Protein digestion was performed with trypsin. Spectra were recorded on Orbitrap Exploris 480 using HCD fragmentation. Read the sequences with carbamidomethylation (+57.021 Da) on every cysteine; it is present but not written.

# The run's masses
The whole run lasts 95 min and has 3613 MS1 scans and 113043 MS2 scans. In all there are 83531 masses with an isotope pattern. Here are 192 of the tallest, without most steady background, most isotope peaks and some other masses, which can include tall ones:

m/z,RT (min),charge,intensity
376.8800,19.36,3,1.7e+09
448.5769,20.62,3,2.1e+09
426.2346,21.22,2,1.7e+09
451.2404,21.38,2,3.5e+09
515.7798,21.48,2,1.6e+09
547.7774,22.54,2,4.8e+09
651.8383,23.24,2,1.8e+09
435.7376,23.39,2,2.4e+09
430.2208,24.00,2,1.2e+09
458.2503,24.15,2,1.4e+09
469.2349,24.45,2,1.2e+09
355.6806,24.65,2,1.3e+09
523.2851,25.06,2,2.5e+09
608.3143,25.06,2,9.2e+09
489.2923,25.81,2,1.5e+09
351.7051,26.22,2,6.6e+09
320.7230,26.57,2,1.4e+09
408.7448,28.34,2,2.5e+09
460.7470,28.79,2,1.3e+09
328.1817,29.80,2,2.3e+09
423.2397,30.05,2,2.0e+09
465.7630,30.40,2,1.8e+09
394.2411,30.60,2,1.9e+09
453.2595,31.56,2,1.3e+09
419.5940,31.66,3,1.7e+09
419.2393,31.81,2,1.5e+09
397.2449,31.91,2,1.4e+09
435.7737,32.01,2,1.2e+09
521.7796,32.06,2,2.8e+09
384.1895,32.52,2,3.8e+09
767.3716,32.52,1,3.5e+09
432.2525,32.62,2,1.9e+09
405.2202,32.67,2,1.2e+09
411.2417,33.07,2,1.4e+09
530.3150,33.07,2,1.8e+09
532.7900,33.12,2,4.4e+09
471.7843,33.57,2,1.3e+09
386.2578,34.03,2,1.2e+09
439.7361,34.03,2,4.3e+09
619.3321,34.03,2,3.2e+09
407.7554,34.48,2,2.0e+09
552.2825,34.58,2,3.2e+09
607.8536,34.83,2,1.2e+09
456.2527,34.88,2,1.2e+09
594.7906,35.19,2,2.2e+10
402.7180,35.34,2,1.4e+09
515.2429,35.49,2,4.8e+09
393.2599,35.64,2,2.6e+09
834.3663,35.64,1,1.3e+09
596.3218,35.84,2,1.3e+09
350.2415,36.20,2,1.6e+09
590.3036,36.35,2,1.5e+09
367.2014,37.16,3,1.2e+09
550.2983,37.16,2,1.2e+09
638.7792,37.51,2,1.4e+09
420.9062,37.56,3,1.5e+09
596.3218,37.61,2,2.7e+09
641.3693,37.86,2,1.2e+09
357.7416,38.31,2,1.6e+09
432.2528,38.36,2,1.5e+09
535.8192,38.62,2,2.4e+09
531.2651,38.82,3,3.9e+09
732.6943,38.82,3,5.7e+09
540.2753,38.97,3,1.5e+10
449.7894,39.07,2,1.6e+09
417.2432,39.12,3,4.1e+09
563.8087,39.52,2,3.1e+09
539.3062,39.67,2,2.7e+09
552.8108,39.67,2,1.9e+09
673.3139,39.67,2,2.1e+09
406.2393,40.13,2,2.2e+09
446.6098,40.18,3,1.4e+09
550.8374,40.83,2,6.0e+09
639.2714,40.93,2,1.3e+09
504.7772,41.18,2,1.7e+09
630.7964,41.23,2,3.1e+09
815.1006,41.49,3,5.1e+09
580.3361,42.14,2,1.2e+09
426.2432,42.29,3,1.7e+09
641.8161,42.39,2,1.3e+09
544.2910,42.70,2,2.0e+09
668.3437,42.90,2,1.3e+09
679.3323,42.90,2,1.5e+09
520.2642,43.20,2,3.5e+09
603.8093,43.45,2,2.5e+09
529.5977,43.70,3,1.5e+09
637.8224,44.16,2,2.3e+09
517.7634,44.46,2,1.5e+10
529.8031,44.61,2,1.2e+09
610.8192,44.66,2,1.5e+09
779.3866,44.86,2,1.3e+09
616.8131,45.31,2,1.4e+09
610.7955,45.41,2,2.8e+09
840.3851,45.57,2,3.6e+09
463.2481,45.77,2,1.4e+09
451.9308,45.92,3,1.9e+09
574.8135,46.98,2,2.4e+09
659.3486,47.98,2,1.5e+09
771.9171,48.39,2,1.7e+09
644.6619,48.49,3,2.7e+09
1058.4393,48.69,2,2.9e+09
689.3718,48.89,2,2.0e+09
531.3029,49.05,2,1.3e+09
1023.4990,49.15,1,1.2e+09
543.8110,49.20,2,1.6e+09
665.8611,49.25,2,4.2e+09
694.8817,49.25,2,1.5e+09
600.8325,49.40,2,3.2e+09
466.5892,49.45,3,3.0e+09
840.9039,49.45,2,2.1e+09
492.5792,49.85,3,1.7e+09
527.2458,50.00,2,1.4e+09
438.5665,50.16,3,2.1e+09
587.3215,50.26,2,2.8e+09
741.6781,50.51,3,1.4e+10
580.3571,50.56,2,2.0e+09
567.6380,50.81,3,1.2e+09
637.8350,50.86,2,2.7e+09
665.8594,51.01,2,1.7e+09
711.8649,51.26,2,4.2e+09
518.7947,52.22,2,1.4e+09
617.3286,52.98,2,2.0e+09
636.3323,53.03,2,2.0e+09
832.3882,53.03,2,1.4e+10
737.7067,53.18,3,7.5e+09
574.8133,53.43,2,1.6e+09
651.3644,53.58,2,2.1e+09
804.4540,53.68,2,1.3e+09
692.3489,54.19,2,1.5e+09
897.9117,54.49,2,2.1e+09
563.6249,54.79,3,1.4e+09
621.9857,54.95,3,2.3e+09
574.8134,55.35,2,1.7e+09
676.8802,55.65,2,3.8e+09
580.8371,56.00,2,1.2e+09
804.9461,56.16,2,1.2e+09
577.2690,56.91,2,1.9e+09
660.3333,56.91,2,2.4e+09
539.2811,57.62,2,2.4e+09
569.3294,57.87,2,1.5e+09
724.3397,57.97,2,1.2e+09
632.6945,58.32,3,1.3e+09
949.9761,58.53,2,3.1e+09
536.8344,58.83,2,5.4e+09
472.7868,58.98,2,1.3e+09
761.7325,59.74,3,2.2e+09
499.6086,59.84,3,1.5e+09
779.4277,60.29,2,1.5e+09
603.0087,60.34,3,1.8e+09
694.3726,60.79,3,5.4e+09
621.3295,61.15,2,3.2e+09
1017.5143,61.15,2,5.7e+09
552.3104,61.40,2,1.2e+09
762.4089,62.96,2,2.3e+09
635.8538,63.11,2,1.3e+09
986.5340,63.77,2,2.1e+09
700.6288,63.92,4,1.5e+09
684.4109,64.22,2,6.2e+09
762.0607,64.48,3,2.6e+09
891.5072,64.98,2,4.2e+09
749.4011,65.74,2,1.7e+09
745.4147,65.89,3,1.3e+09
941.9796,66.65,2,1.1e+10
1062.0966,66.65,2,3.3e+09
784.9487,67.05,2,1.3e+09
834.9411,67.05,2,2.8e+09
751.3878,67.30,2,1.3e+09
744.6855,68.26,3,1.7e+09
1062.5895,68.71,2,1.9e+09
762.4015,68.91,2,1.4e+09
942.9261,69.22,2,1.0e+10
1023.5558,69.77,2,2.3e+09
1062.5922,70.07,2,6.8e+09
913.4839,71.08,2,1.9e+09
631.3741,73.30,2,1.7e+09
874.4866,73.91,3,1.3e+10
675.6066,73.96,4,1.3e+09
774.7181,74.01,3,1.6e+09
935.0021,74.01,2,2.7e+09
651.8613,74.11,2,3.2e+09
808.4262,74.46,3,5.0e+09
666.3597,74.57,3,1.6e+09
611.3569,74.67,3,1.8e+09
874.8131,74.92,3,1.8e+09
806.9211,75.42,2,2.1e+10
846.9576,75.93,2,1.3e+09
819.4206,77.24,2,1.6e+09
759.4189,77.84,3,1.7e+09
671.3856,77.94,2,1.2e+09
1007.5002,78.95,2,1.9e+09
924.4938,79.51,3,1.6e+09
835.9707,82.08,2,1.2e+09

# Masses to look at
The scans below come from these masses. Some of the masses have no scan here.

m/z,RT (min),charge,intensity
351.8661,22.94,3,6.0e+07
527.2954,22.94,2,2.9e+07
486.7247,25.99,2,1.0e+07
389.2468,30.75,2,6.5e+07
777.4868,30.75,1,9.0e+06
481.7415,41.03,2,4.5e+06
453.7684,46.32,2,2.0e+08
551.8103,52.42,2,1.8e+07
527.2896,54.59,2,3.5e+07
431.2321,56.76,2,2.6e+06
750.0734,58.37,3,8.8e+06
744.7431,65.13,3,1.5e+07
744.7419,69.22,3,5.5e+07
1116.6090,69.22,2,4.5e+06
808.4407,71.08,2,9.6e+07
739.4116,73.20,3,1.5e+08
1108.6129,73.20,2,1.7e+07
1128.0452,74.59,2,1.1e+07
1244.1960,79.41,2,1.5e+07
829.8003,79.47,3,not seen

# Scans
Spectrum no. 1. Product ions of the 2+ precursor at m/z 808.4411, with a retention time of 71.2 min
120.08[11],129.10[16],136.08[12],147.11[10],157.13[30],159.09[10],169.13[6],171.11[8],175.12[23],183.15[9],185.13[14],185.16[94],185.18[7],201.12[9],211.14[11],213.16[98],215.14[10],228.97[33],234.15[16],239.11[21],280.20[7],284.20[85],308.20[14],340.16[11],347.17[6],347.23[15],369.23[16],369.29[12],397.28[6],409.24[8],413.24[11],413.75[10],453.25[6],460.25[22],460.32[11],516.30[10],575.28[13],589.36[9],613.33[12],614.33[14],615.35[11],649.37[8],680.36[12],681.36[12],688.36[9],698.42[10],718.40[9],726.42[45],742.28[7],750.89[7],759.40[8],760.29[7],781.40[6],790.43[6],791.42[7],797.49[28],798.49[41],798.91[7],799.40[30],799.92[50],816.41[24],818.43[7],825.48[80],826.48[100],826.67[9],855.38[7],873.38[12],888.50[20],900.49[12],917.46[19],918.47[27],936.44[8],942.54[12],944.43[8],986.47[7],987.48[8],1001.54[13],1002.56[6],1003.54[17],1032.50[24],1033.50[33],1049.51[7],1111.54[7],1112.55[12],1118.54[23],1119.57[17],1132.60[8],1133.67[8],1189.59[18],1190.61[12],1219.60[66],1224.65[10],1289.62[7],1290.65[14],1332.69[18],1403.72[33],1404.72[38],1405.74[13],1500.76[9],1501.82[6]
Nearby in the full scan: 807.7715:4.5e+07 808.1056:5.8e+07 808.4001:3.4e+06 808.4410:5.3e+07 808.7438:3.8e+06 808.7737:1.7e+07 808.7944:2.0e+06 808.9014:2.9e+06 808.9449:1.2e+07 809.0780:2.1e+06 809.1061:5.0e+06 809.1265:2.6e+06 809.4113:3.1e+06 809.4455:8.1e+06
Ranked matches:
* IVAITDDGLEE[Methyl]VLSK (confidence 0.70)
* IVAITDDGLE[Methyl]EVLSK (confidence 0.05)
The peaks do not settle the modification site.
Ion assignments, assuming the first: b2 (213.16), a2 (185.16), b3 (284.20), y11 (1219.60), parent-NH3^2 (799.92), y13 isotope (1404.72), y13 (1403.72), y10 (1118.54), y8 (888.50), y12 (1332.69), y9 (1003.54), y1-H2O (129.10), y2 (234.15), y3 (347.23), a4 (369.29), y1 (147.11), y6 (718.40), y5 (589.36), b4 (397.28)

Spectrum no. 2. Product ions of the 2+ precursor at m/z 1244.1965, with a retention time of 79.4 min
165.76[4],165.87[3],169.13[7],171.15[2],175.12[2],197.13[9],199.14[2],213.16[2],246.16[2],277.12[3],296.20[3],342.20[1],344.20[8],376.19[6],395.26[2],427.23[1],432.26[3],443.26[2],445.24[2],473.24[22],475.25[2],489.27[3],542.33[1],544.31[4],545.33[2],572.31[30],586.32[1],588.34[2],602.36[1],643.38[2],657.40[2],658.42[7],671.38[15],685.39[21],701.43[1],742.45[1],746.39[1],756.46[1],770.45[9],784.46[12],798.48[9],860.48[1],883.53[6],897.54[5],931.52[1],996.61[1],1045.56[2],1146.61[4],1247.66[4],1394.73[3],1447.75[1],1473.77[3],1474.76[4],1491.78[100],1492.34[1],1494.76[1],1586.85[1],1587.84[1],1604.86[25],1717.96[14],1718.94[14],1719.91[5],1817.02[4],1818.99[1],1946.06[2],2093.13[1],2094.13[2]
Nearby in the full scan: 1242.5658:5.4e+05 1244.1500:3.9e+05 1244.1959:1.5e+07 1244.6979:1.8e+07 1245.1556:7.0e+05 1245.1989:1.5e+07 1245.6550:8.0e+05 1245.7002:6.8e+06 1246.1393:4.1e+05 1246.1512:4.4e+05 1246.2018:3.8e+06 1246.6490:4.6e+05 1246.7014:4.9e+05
Ranked matches:
* VVPVFEVILPFTTNASDIISVAR (confidence 0.99)
Ion assignments: y14 (1491.78), internal PVFEV (572.31), y15 (1604.86), internal PVFE (473.24), internal PVFEVI (685.39), b6 (671.38), y16 (1717.96), b7 (770.45), internal VP (197.13), internal PVF (344.20), y6 (658.42), internal VP-CO (169.13), b8 (883.53), internal VFE (376.19), y17 (1817.02), y14-NH3 (1474.76), y12 (1247.66), y11 (1146.61), y13 (1394.73), y4 (432.26), b3 (296.20), internal FEVI (489.27), internal FE (277.12), y14-H2O (1473.77), internal VPVF (443.26), y18 (1946.06), internal VFEV (475.25), y1 (175.12), y10 (1045.56), y19 isotope (2094.13), b2 (199.14), y2 (246.16), a2 (171.15), internal VI (213.16), b4 (395.26), a6 (643.38), b9 (996.61), y8 (860.48), b5 (542.33), y15-NH3 (1587.84), y19 (2093.13), a7 (742.45), y9 (931.52), y15-H2O (1586.85), internal EVI (342.20), y14^2 (746.39)

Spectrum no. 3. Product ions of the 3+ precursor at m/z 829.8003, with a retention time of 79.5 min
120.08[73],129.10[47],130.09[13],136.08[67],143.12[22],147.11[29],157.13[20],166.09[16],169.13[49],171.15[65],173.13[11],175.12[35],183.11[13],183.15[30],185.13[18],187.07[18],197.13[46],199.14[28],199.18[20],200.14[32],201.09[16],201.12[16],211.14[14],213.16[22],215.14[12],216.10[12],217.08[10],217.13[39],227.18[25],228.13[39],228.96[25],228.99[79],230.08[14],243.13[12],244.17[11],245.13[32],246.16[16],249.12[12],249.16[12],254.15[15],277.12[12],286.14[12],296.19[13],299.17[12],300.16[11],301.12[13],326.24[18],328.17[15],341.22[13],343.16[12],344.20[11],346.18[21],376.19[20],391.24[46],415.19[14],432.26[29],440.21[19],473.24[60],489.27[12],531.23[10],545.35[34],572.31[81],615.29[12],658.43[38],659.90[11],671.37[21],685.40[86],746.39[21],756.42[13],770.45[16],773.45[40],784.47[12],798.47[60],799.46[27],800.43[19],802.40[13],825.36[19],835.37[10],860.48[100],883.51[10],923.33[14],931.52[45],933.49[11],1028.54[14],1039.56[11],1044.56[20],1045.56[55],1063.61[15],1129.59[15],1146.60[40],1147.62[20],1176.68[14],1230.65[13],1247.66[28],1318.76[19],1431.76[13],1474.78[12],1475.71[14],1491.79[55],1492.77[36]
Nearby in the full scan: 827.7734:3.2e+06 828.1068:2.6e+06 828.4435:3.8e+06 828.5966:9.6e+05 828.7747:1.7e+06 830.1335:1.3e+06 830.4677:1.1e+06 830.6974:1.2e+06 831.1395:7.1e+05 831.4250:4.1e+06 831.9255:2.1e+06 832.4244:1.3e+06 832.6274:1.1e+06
The same neutral mass as scan 2, at another charge and at about the same time. The peaks in common include scan 2's y6, y8, y9, y10, y11, y12, y14 and y14^2.
Ranked matches:
* VVPVFEVILPFTTNASDIISVAR (confidence 0.99)
Ion assignments: y8 (860.48), internal PVFEVI (685.40), internal PVFEV (572.31), imm F (120.08), a2 (171.15), internal PVFE (473.24), y10 (1045.56), y14 (1491.79), y9 (931.52), y11 (1146.60), y7 (773.45), y6 (658.43), y1 (175.12), y5 (545.35), y4 (432.26), y12 (1247.66), b2 (199.14), internal PFT (346.18), y14^2 (746.39), b6 (671.37), internal VFE (376.19), internal VIL (326.24), y2 (246.16), b7 (770.45), y11-NH3 (1129.59), internal PFT-H2O (328.17), y10-NH3 (1028.54), y12-NH3 (1230.65), y7-NH3 (756.42), b3 (296.19), y14-NH3 (1474.78), internal FEVI (489.27)

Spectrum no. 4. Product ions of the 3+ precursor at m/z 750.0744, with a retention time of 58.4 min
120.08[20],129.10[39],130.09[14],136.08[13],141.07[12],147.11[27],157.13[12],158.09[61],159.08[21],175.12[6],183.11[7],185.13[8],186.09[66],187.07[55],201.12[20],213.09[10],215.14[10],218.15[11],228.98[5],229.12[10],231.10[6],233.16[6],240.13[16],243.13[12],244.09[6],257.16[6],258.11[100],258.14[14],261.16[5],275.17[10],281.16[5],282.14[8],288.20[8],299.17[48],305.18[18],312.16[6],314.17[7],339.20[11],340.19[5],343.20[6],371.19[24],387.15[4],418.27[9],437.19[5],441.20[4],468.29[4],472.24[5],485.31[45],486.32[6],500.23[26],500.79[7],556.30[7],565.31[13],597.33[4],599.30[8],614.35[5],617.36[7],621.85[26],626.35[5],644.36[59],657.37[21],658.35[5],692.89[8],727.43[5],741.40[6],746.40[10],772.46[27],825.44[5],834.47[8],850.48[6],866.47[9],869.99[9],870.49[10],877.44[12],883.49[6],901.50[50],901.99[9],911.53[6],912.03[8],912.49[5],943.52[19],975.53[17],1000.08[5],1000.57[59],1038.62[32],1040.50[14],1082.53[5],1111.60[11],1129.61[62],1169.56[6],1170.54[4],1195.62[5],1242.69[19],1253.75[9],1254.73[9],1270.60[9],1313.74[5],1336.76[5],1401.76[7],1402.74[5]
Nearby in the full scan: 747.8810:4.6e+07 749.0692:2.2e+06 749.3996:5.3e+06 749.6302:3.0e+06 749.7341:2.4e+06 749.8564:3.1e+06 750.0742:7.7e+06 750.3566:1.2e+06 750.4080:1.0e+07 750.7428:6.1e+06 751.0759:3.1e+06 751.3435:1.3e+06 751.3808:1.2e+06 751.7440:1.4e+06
Ranked matches:
* NAIFAAM[Oxidation]LM[Oxidation]SKPTLLEPLQK (confidence 0.99)
Ion assignments: b2 (186.09), a2 (158.09), b3 (299.17), y4 (485.31), y1-H2O (129.10), y9 (1038.62), y1 (147.11), imm F (120.08), y17-CH4SO^2 (943.52), y17^2 (975.53), y1-NH3 (130.09), y2-NH3 (258.14), internal PLQ (339.20), y16-CH4SO^2 isotope (870.49), y2 (275.17), y16^2 (901.99), y16-CH4SO^2 (869.99), y15^2 (866.47), y11 (1253.75), b3-NH3 (282.14), y15-CH4SO^2 (834.47), y2-H2O (257.16), y5 (614.35), internal LEP (340.19), b3-H2O (281.16), internal FAAM[Oxidation] (437.19), y6 (727.43)

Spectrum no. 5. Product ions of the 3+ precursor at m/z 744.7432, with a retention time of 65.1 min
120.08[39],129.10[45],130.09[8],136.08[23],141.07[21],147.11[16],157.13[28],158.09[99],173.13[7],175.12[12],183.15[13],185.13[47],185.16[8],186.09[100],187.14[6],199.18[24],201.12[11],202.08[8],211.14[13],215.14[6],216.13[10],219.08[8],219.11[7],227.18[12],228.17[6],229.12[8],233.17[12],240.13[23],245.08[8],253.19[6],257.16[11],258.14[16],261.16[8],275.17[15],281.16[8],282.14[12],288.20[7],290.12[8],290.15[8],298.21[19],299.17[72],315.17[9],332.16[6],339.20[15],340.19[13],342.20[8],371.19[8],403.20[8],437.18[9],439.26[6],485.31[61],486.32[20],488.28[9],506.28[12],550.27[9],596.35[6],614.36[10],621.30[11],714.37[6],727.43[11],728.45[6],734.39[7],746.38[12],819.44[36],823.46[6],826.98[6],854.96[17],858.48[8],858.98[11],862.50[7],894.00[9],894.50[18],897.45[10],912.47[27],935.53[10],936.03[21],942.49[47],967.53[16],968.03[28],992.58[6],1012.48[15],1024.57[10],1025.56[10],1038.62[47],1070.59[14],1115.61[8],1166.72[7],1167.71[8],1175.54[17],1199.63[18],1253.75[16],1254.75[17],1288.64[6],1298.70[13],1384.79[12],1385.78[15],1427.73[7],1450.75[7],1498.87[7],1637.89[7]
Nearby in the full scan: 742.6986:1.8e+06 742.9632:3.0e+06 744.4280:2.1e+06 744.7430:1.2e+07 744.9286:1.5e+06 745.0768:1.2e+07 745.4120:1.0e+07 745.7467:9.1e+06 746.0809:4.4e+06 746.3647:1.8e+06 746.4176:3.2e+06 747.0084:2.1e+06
Relative to scan 4, the neutral mass is about 15.99 Da lighter. Recurring here: that scan's b2, b3, y1, y2, y4, y9 and y11. Moved by the same mass, divided by the ion's charge: that scan's y15^2 to 858.48, y16^2 to 894.00, y17^2 to 967.53.
Ranked matches:
* NAIFAAM[Oxidation]LMSKPTLLEPLQK (confidence 0.95)
Ion assignments: b2 (186.09), a2 (158.09), b3 (299.17), y4 (485.31), y9 (1038.62), y1-H2O (129.10), imm F (120.08), y17^2 isotope (968.03), y17-CH4SO^2 isotope (936.03), y16^2 isotope (894.50), y11 isotope (1254.75), y1 (147.11), y11 (1253.75), y2-NH3 (258.14), y17^2 (967.53), internal PLQ (339.20), y2 (275.17), internal LEP (340.19), y12 (1384.79), b3-NH3 (282.14), y2-H2O (257.16), y15^2 isotope (858.98), y17-CH4SO^2 (935.53), internal FAAM[Oxidation] (437.18), y16^2 (894.00), b3-H2O (281.16), internal AAM[Oxidation] (290.12), internal FAA (290.15), y10 isotope (1167.71), y15^2 (858.48), y1-NH3 (130.09), y10 (1166.72), y5-H2O (596.35), internal AM[Oxidation]L (332.16)
Probable second peptide in the scan: IALIDAPLEVEKPELDAEIR, charge 3, m/z 745.42; its peaks: y1 (175.12), b2 (185.13), y2 (288.20), b3 (298.21), y4 (488.28), y8 (942.49), y9 (1070.59), y10 (1199.63), y11 (1298.70)

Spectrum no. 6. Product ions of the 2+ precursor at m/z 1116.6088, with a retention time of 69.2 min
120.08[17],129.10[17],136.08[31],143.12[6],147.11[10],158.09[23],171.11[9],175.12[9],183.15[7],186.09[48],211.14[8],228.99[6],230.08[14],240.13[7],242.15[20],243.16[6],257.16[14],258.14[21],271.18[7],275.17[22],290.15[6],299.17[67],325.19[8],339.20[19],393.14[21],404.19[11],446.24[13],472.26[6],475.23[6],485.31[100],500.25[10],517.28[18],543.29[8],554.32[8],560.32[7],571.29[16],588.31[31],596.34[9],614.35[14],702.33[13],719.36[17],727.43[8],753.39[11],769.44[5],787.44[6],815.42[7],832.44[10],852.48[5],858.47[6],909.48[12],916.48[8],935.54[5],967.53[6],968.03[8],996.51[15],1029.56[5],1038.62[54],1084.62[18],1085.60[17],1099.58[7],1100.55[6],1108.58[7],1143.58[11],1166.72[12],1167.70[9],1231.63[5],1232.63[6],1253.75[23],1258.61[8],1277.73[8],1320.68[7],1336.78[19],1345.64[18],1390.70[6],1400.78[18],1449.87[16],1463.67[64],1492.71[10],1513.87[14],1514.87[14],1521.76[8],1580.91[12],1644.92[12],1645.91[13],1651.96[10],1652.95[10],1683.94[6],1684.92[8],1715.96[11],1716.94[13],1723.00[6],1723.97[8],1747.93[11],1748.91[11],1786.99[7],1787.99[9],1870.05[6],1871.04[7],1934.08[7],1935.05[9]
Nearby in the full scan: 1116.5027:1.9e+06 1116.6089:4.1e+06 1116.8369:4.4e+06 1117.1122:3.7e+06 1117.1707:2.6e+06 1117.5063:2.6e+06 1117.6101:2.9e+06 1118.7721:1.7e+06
The same neutral mass as scan 5, at another charge, but 4 min later. A modification may sit on another residue here, which would move the fragments between the two sites. Shared peaks include scan 5's y1, y2, y4, y9, y10, y11, y15^2 and y17^2.
Ranked matches:
* NAIFAAMLM[Oxidation]SKPTLLEPLQK (confidence 0.99)
Ion assignments: y4 (485.31), b3 (299.17), y9 (1038.62), b2 (186.09), b6 (588.31), y11 (1253.75), a2 (158.09), y2 (275.17), y2-NH3 (258.14), internal LQ (242.15), y12-CH4SO (1336.78), internal PLQ (339.20), parent-CH4SO^2 (1084.62), y12 (1400.78), b5 (517.28), imm F (120.08), b7 (719.36), y1-H2O (129.10), y13-CH4SO (1449.87), b6-NH3 (571.29), y5 (614.35), y13 isotope (1514.87), y2-H2O (257.16), y13 (1513.87), y14 isotope (1645.91), b7-NH3 (702.33), b4 (446.24), y10 (1166.72), y14 (1644.92), y14-CH4SO (1580.91), y15 (1715.96), b16 (1747.93), b14^2 (753.39), b8 (832.44), b5-NH3 (500.25), y1 (147.11), y5-H2O (596.34), y16 isotope (1787.99), y17^2 isotope (968.03), y6 (727.43), internal PL (211.14), internal PTLLE (554.32), y17-CH4SO isotope (1871.04), b8-NH3 (815.42), a3 (271.18), y16 (1786.99), a6 (560.32), internal PL-CO (183.15), y17^2 (967.53), internal FAA (290.15), y15^2 (858.47), internal LQ isotope (243.16), y17-CH4SO (1870.05)

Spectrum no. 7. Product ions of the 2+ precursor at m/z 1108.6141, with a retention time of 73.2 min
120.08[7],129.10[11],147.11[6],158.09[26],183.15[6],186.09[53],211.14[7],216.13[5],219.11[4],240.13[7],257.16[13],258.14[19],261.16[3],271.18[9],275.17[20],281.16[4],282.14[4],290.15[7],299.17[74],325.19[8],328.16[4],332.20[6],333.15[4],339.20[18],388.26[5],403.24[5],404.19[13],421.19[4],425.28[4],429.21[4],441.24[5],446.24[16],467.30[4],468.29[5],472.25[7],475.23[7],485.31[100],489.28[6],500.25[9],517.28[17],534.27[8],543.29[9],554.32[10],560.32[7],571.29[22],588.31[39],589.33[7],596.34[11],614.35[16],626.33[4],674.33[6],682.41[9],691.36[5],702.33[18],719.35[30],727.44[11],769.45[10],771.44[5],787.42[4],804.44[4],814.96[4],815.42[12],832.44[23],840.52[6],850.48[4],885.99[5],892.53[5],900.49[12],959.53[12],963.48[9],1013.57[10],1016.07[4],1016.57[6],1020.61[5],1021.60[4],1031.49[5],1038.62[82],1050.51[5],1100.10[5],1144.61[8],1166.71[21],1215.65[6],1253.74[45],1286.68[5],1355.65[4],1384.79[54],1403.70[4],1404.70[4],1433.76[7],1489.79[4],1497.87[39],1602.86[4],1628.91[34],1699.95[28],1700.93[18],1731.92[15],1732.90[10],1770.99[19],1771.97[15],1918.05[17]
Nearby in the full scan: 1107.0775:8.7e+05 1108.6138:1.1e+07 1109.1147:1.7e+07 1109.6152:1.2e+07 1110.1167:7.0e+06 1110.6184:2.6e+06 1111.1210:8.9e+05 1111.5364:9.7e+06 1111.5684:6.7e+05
Compared with scan 6, this peptide measures about 15.99 Da lighter. Recurring here: scan 6's y1, y2, y4, y5, y6, y9, y10 and y11. Moved by the same mass: scan 6's b16 to 1731.92, y12 to 1384.79, y13 to 1497.87, y14 to 1628.91, y15 to 1699.95.
Ranked matches:
* NAIFAAMLMSKPTLLEPLQK (confidence 0.99)
Ion assignments: y4 (485.31), y9 (1038.62), b3 (299.17), y12 (1384.79), b2 (186.09), y11 (1253.74), y13 (1497.87), b6 (588.31), y14 (1628.91), b7 (719.35), y15 (1699.95), a2 (158.09), b8 (832.44), b6-NH3 (571.29), y10 (1166.71), y2 (275.17), y16 (1770.99), y2-NH3 (258.14), b7-NH3 (702.33), internal PLQ (339.20), b5 (517.28), y17 (1918.05), b4 (446.24), y5 (614.35), b16 (1731.92), y2-H2O (257.16), b8-NH3 (815.42), y17^2 (959.53), y5-H2O (596.34), y1-H2O (129.10), y6 (727.44), internal PTLLE (554.32), b9 (963.48), b5-NH3 (500.25), a3 (271.18), internal FAA (290.15), internal PL (211.14), imm F (120.08), a6 (560.32), internal AIF (332.20), y7 (840.52), y18^2 isotope (1016.57), y1 (147.11), a5 (489.28), internal PL-CO (183.15), y16^2 (885.99), internal AIFA (403.24), a7 (691.36), y3 (388.26), internal SK (216.13), parent-NH3^2 (1100.10), y9-H2O (1020.61), b10 (1050.51), y15^2 (850.48), internal FAAM (421.19), y18^2 (1016.07), b3-NH3 (282.14), y9-NH3 (1021.60), y14^2 (814.96), b3-H2O (281.16), a8 (804.44), b15 (1602.86), internal PTLL (425.28), internal FA (219.11), y4-H2O (467.30), b4-NH3 (429.21), b14 (1489.79), internal IF (261.16)

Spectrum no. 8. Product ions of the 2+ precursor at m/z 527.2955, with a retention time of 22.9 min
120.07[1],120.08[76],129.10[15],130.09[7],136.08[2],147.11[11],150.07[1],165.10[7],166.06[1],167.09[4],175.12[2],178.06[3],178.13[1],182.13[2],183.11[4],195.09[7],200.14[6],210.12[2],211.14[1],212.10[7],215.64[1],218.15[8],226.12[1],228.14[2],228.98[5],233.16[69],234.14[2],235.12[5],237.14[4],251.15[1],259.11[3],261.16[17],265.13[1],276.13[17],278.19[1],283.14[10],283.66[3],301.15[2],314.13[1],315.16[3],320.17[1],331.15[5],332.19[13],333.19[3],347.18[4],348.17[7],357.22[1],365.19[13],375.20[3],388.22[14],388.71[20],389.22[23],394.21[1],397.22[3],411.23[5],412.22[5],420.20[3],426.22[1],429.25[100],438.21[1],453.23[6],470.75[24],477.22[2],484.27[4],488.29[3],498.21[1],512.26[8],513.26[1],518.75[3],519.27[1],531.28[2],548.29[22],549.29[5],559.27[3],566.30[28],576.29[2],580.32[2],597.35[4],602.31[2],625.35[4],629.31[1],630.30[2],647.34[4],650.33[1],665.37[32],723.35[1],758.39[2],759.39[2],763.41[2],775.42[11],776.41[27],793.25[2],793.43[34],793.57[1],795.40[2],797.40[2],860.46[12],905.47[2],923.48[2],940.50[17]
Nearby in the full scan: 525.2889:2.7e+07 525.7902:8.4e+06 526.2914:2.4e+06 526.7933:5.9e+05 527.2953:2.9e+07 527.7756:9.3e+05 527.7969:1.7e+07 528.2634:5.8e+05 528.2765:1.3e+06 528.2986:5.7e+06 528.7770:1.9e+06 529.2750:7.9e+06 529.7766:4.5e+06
Ranked matches:
* LFQVHPNAK (confidence 0.99)
Ion assignments: y4 (429.25), imm F (120.08), a2 (233.16), y7 (793.43), y6 (665.37), y5 (566.30), y7-NH3 (776.41), y8^2 (470.75), b3 (389.22), y7-NH3^2 (388.71), internal FQ (276.13), y8 (940.50), b2 (261.16), y1-H2O (129.10), internal QVH (365.19), y3 (332.19), y1 (147.11), internal PNA (283.14), y2 (218.15), internal FQVH (512.26), internal PN (212.10), y1-NH3 (130.09), y2-H2O (200.14), y4-NH3 (412.22), internal HP (235.12), y4-H2O (411.23), b5 (625.35), internal VH (237.14), a5 (597.35), y7^2 (397.22), internal FQV (375.20), internal HPNA (420.20), b4 (488.29), y6^2 (333.19), y3-NH3 (315.16), y5^2 (283.66), internal QV (228.14), y8-NH3 (923.48)

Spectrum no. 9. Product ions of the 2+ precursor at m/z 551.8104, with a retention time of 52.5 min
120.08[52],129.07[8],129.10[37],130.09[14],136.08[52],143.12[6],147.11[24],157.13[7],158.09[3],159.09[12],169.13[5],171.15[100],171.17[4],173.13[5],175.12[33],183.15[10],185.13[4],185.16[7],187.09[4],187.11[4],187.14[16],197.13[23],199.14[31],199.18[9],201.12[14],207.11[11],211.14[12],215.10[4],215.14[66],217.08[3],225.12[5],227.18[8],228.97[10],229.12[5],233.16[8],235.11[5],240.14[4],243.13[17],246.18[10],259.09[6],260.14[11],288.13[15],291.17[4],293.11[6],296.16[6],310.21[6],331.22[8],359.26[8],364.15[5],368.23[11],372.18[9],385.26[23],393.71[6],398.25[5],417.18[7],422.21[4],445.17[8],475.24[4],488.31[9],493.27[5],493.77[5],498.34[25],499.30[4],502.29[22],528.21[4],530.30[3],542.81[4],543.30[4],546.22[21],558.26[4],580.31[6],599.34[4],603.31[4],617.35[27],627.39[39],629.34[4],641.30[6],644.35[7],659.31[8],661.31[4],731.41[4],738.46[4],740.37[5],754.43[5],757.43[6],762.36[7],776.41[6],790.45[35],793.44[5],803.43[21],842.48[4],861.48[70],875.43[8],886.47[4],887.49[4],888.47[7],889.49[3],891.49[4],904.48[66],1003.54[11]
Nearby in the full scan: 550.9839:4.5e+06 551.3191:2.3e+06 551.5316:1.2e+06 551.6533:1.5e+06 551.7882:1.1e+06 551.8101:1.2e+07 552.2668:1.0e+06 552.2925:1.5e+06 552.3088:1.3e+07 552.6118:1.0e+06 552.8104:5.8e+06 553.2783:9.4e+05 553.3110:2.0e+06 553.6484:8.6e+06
Ranked matches:
* VVTWEEIVK (confidence 0.99)
Ion assignments: a2 (171.15), y7 (904.48), y1-H2O (129.10), b2 (199.14), y5 (617.35), y1 (147.11), internal TWEE (546.22), y6 (803.43), y1-NH3 (130.09), imm W (159.09), y8 (1003.54), y2 (246.18), y4 (488.31), internal EEI (372.18), internal WEE (445.17), y3 (359.26), internal TWE (417.18), y6-NH3^2 (393.71), y8-H2O^2 isotope (493.77), y8-H2O^2 (493.27), y7-H2O (886.47), y5-H2O (599.34), parent-H2O^2 isotope (543.30), parent-H2O^2 (542.81), internal WEEI (558.26)

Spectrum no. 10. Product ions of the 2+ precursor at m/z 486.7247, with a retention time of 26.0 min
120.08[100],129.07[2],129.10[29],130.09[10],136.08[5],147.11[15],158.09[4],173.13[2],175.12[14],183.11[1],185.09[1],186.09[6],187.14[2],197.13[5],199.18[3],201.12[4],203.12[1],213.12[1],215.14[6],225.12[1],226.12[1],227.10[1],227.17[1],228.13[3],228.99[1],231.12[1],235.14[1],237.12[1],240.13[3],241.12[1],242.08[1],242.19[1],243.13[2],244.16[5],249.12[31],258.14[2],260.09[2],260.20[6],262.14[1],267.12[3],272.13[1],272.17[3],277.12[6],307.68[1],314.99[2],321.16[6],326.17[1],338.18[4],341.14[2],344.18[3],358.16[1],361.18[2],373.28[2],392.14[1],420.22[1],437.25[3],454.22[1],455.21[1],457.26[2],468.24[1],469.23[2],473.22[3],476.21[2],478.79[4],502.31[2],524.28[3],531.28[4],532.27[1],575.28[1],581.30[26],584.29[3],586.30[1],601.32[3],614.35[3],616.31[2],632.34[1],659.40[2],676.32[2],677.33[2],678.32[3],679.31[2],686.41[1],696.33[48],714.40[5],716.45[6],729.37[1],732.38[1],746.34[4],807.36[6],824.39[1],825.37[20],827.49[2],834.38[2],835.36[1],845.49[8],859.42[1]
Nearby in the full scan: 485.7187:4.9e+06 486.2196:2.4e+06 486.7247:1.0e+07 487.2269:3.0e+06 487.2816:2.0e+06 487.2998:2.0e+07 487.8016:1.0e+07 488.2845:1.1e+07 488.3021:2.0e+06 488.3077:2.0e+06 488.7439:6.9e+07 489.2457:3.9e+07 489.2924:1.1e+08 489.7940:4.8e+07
Ranked matches:
* FEDGSVYR (confidence 0.99)
Ion assignments: imm F (120.08), y6 (696.33), a2 (249.12), y5 (581.30), y7 (825.37), y1 (175.12), b2 (277.12), y2-NH3 (321.16), y7-H2O (807.36), imm Y (136.08), y2 (338.18), y1-NH3 (158.09), y6-H2O (678.32), y3 (437.25), y4 (524.28), internal DGS (260.09), y6-NH3 (679.31), internal DGS-H2O (242.08), b3 (392.14), y3-NH3 (420.22)

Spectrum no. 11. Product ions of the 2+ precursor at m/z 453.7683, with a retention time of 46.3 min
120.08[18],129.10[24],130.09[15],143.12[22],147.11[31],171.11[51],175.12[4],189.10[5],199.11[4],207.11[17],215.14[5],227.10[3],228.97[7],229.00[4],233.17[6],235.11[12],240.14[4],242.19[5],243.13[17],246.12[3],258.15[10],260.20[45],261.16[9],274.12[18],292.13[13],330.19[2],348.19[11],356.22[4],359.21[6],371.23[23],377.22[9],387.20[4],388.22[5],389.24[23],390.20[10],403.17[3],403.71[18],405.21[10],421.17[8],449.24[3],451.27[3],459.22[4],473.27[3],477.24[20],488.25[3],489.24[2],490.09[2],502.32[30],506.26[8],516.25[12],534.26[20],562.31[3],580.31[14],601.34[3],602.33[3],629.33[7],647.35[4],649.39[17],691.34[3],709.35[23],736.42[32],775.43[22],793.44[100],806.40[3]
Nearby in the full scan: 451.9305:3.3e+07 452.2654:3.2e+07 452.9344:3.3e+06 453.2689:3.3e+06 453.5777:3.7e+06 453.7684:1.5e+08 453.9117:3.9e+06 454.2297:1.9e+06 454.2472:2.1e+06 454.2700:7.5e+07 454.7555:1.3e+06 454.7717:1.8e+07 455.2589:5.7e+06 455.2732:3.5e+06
Ranked matches: unidentified

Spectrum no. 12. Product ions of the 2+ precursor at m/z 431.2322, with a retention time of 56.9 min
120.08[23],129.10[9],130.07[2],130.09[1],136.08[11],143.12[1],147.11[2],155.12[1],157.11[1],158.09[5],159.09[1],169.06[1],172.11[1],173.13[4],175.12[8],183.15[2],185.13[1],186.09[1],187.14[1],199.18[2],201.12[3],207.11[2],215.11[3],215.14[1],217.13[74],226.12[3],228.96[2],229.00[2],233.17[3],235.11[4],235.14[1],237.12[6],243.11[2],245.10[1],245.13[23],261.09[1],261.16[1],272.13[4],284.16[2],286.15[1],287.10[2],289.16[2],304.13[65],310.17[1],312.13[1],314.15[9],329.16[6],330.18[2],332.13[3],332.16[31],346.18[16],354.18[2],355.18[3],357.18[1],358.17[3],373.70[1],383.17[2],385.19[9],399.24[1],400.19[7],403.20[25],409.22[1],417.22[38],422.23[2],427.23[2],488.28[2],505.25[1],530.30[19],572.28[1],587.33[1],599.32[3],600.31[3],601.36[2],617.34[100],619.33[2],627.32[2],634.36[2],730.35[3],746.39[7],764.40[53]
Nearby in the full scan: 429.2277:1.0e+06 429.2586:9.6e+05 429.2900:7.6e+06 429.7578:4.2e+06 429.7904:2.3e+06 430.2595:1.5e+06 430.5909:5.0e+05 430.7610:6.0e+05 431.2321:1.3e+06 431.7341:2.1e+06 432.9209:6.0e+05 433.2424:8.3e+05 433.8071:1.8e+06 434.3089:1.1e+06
Ranked matches:
* PFSIAGGGR (confidence 0.99)
Ion assignments: y7 (617.34), a2 (217.13), y8 (764.40), y5 (417.22), b3 (332.16), imm F (120.08), b2 (245.13), y6 (530.30), y4 (346.18), b3-H2O (314.15), y1 (175.12), y5-NH3 (400.19), y8-H2O (746.39), y4-NH3 (329.16), y1-NH3 (158.09), internal SI-CO (173.13), y3-NH3 (272.13), internal FS (235.11), y7-NH3 (600.31), y7-H2O (599.32), internal SI (201.12), y2-NH3 (215.11), parent-H2O^2 (422.23), b4-H2O (427.23), internal FS-CO (207.11), internal AGGG (243.11), y3 (289.16), y8-H2O^2 (373.70), y1-H2O (157.11), internal IA (185.13), internal AGG (186.09)

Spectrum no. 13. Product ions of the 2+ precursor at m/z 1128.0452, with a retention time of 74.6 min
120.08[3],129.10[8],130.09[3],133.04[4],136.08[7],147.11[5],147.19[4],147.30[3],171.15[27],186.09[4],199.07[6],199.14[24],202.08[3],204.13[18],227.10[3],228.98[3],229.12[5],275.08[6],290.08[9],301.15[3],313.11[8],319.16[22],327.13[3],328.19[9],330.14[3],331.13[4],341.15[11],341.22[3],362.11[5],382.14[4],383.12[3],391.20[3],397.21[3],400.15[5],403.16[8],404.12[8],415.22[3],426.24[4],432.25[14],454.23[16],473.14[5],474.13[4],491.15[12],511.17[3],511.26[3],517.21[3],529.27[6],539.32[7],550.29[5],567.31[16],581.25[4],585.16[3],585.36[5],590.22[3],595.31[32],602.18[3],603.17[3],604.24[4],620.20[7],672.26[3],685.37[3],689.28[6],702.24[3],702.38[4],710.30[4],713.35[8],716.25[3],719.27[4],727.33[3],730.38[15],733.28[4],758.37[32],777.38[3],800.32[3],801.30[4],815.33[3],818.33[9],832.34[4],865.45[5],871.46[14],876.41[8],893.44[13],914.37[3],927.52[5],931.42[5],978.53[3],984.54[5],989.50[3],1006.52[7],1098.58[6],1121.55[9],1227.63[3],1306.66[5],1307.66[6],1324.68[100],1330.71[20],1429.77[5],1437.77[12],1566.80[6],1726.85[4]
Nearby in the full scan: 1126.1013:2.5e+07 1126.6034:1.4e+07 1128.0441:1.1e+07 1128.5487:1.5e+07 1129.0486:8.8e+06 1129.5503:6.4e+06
Ranked matches:
* VVESNCEIPENLLYYIDGK (confidence 0.99)
Ion assignments: y11 (1324.68), y6 (758.37), y5 (595.31), a2 (171.15), b2 (199.14), y3 (319.16), y2 (204.13), internal PENLL (567.31), internal IPEN (454.23), internal PENLLY (730.38), y7 (871.46), y4 (432.25), y12 (1437.77), internal ESNC (491.15), internal PEN (341.15), internal CE (290.08), b7 (818.33), b3 (328.19), y1-H2O (129.10), internal NCE (404.12), internal ESN-H2O (313.11), internal CEI (403.16), imm Y (136.08), y9 (1098.58), y11-NH3 (1307.66), internal NC (275.08), y13 (1566.80), y1 (147.11), y11-H2O (1306.66), internal VE (229.12), internal SNC (362.11), b8 (931.42), y8 (984.54), internal ESN (331.13), y14 (1726.85), imm C(cam) (133.04), b7-NH3 (801.30), b4-H2O (397.21), internal PE (227.10), internal NCEI (517.21), y3-H2O (301.15), y10 (1227.63), internal NLL (341.22), internal SN (202.08), y1-NH3 (130.09), internal YY (327.13), b4 (415.22)

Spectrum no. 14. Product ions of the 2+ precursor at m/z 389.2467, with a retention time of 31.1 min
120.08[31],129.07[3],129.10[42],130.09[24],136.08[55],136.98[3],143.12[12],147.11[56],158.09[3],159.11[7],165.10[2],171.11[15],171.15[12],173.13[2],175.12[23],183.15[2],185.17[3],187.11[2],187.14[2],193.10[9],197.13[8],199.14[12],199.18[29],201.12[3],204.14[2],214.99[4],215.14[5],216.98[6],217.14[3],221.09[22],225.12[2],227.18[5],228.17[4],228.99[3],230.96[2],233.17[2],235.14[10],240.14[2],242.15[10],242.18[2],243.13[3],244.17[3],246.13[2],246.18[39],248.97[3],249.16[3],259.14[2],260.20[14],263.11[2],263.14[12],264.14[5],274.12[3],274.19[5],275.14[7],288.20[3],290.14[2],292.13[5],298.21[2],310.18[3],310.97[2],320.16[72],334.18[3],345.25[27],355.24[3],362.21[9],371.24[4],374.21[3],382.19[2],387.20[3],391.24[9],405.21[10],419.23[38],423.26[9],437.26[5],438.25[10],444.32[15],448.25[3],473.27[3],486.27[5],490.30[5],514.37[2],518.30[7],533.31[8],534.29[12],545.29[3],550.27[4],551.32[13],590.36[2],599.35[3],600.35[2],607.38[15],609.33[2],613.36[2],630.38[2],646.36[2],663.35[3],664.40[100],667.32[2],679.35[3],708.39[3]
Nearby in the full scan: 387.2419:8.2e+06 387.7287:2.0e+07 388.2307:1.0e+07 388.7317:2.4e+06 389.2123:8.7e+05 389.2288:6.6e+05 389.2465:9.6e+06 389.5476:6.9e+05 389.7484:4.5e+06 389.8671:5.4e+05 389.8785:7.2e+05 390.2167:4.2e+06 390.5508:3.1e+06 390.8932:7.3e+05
Ranked matches:
* IGYVVVK (confidence 0.95)
Ion assignments: y6 (664.40), internal GYV (320.16), y1 (147.11), imm Y (136.08), y1-H2O (129.10), y2 (246.18), internal GYVV (419.23), y3 (345.25), y1-NH3 (130.09), y5 (607.38), b2 (171.11), y4 (444.32), a2 (143.12), internal YVV (362.21), y2-H2O (228.17), b3 (334.18), internal VVV (298.21), y5-NH3 (590.36)

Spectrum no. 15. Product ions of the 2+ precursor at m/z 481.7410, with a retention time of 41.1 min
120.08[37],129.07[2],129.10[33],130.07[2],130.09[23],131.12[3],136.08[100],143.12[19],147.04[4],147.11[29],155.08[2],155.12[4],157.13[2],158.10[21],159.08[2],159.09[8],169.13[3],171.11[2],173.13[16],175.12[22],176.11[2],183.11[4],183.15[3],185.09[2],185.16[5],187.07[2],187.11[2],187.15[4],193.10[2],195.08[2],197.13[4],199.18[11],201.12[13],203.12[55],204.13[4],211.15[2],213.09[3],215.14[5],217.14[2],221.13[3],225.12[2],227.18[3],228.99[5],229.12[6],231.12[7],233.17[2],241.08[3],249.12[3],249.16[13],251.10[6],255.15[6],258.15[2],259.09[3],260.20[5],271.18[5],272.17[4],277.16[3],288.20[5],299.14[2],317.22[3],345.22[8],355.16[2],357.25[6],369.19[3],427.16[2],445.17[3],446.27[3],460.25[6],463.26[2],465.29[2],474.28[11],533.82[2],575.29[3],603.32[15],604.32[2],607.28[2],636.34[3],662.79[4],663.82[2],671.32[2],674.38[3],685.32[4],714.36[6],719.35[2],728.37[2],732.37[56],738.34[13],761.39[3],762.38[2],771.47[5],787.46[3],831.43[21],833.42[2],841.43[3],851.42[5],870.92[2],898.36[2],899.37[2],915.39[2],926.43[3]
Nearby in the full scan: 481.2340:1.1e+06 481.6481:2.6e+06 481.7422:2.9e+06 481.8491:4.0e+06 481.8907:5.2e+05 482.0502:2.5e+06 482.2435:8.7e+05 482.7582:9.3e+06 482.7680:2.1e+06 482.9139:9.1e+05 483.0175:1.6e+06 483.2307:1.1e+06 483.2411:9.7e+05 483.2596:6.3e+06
Ranked matches:
* MVEEWIR (confidence 0.99)
Ion assignments: y5 (732.37), a2 (203.12), y1 (175.12), y6 (831.43), y4 (603.32), y3 (474.28), imm W (159.09), b2 (231.12), y5-H2O (714.36), y2 (288.20), y2-NH3 (271.18), internal EEW (445.17), internal EEW-H2O (427.16)

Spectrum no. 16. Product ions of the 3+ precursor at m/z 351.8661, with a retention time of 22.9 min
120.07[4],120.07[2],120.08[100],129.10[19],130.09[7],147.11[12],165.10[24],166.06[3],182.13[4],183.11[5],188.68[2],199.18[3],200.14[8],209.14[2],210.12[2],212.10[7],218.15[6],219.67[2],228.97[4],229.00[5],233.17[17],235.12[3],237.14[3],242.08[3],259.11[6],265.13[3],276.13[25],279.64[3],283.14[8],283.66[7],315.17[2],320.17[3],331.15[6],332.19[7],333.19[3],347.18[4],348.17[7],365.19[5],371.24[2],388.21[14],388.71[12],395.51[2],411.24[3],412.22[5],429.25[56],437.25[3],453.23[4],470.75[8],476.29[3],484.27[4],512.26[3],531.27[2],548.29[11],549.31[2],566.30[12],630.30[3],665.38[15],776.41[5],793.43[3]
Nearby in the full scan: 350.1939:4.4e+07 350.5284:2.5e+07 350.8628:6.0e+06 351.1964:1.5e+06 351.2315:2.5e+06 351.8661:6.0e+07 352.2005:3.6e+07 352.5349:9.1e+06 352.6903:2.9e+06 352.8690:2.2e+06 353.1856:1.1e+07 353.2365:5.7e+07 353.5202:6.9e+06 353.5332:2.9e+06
Same neutral mass as scan 8, in a different charge state and at about the same time. Recurring here: scan 8's y3, y4, y5, y5^2, y6, y6^2, y7 and y8^2.
Ranked matches:
* LFQVHPNAK (confidence 0.99)
Ion assignments: imm F (120.08), y4 (429.25), internal FQ (276.13), y1-H2O (129.10), a2 (233.17), y6 (665.38), y7-NH3^2 (388.71), y5 (566.30), y1 (147.11), y2-H2O (200.14), internal PNA (283.14), y8^2 (470.75), internal PN (212.10), y5^2 (283.66), y1-NH3 (130.09), y3 (332.19), y2 (218.15), y4-NH3 (412.22), y7-NH3 (776.41), internal QVH (365.19), internal VH (237.14), internal FQVH (512.26), internal HP (235.12), y4-H2O (411.24), y6^2 (333.19), y7 (793.43), internal VH-CO (209.14), y3-NH3 (315.17)

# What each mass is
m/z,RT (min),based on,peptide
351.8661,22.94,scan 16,LFQVHPNAK
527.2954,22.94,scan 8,LFQVHPNAK
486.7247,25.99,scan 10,FEDGSVYR
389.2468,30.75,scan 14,IGYVVVK
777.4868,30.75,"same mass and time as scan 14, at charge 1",IGYVVVK
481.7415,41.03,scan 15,MVEEWIR
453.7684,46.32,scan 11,unknown
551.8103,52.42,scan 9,VVTWEEIVK
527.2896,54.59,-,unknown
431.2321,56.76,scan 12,PFSIAGGGR
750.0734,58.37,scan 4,NAIFAAM[Oxidation]LM[Oxidation]SKPTLLEPLQK
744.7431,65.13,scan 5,NAIFAAM[Oxidation]LMSKPTLLEPLQK
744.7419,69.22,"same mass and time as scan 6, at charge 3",NAIFAAMLM[Oxidation]SKPTLLEPLQK
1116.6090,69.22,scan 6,NAIFAAMLM[Oxidation]SKPTLLEPLQK
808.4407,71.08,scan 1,IVAITDDGLEE[Methyl]VLSK (uncertain)
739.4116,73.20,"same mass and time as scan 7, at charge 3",NAIFAAMLMSKPTLLEPLQK
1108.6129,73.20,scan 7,NAIFAAMLMSKPTLLEPLQK
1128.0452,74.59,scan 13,VVESNCEIPENLLYYIDGK
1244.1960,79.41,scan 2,VVPVFEVILPFTTNASDIISVAR
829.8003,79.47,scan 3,VVPVFEVILPFTTNASDIISVAR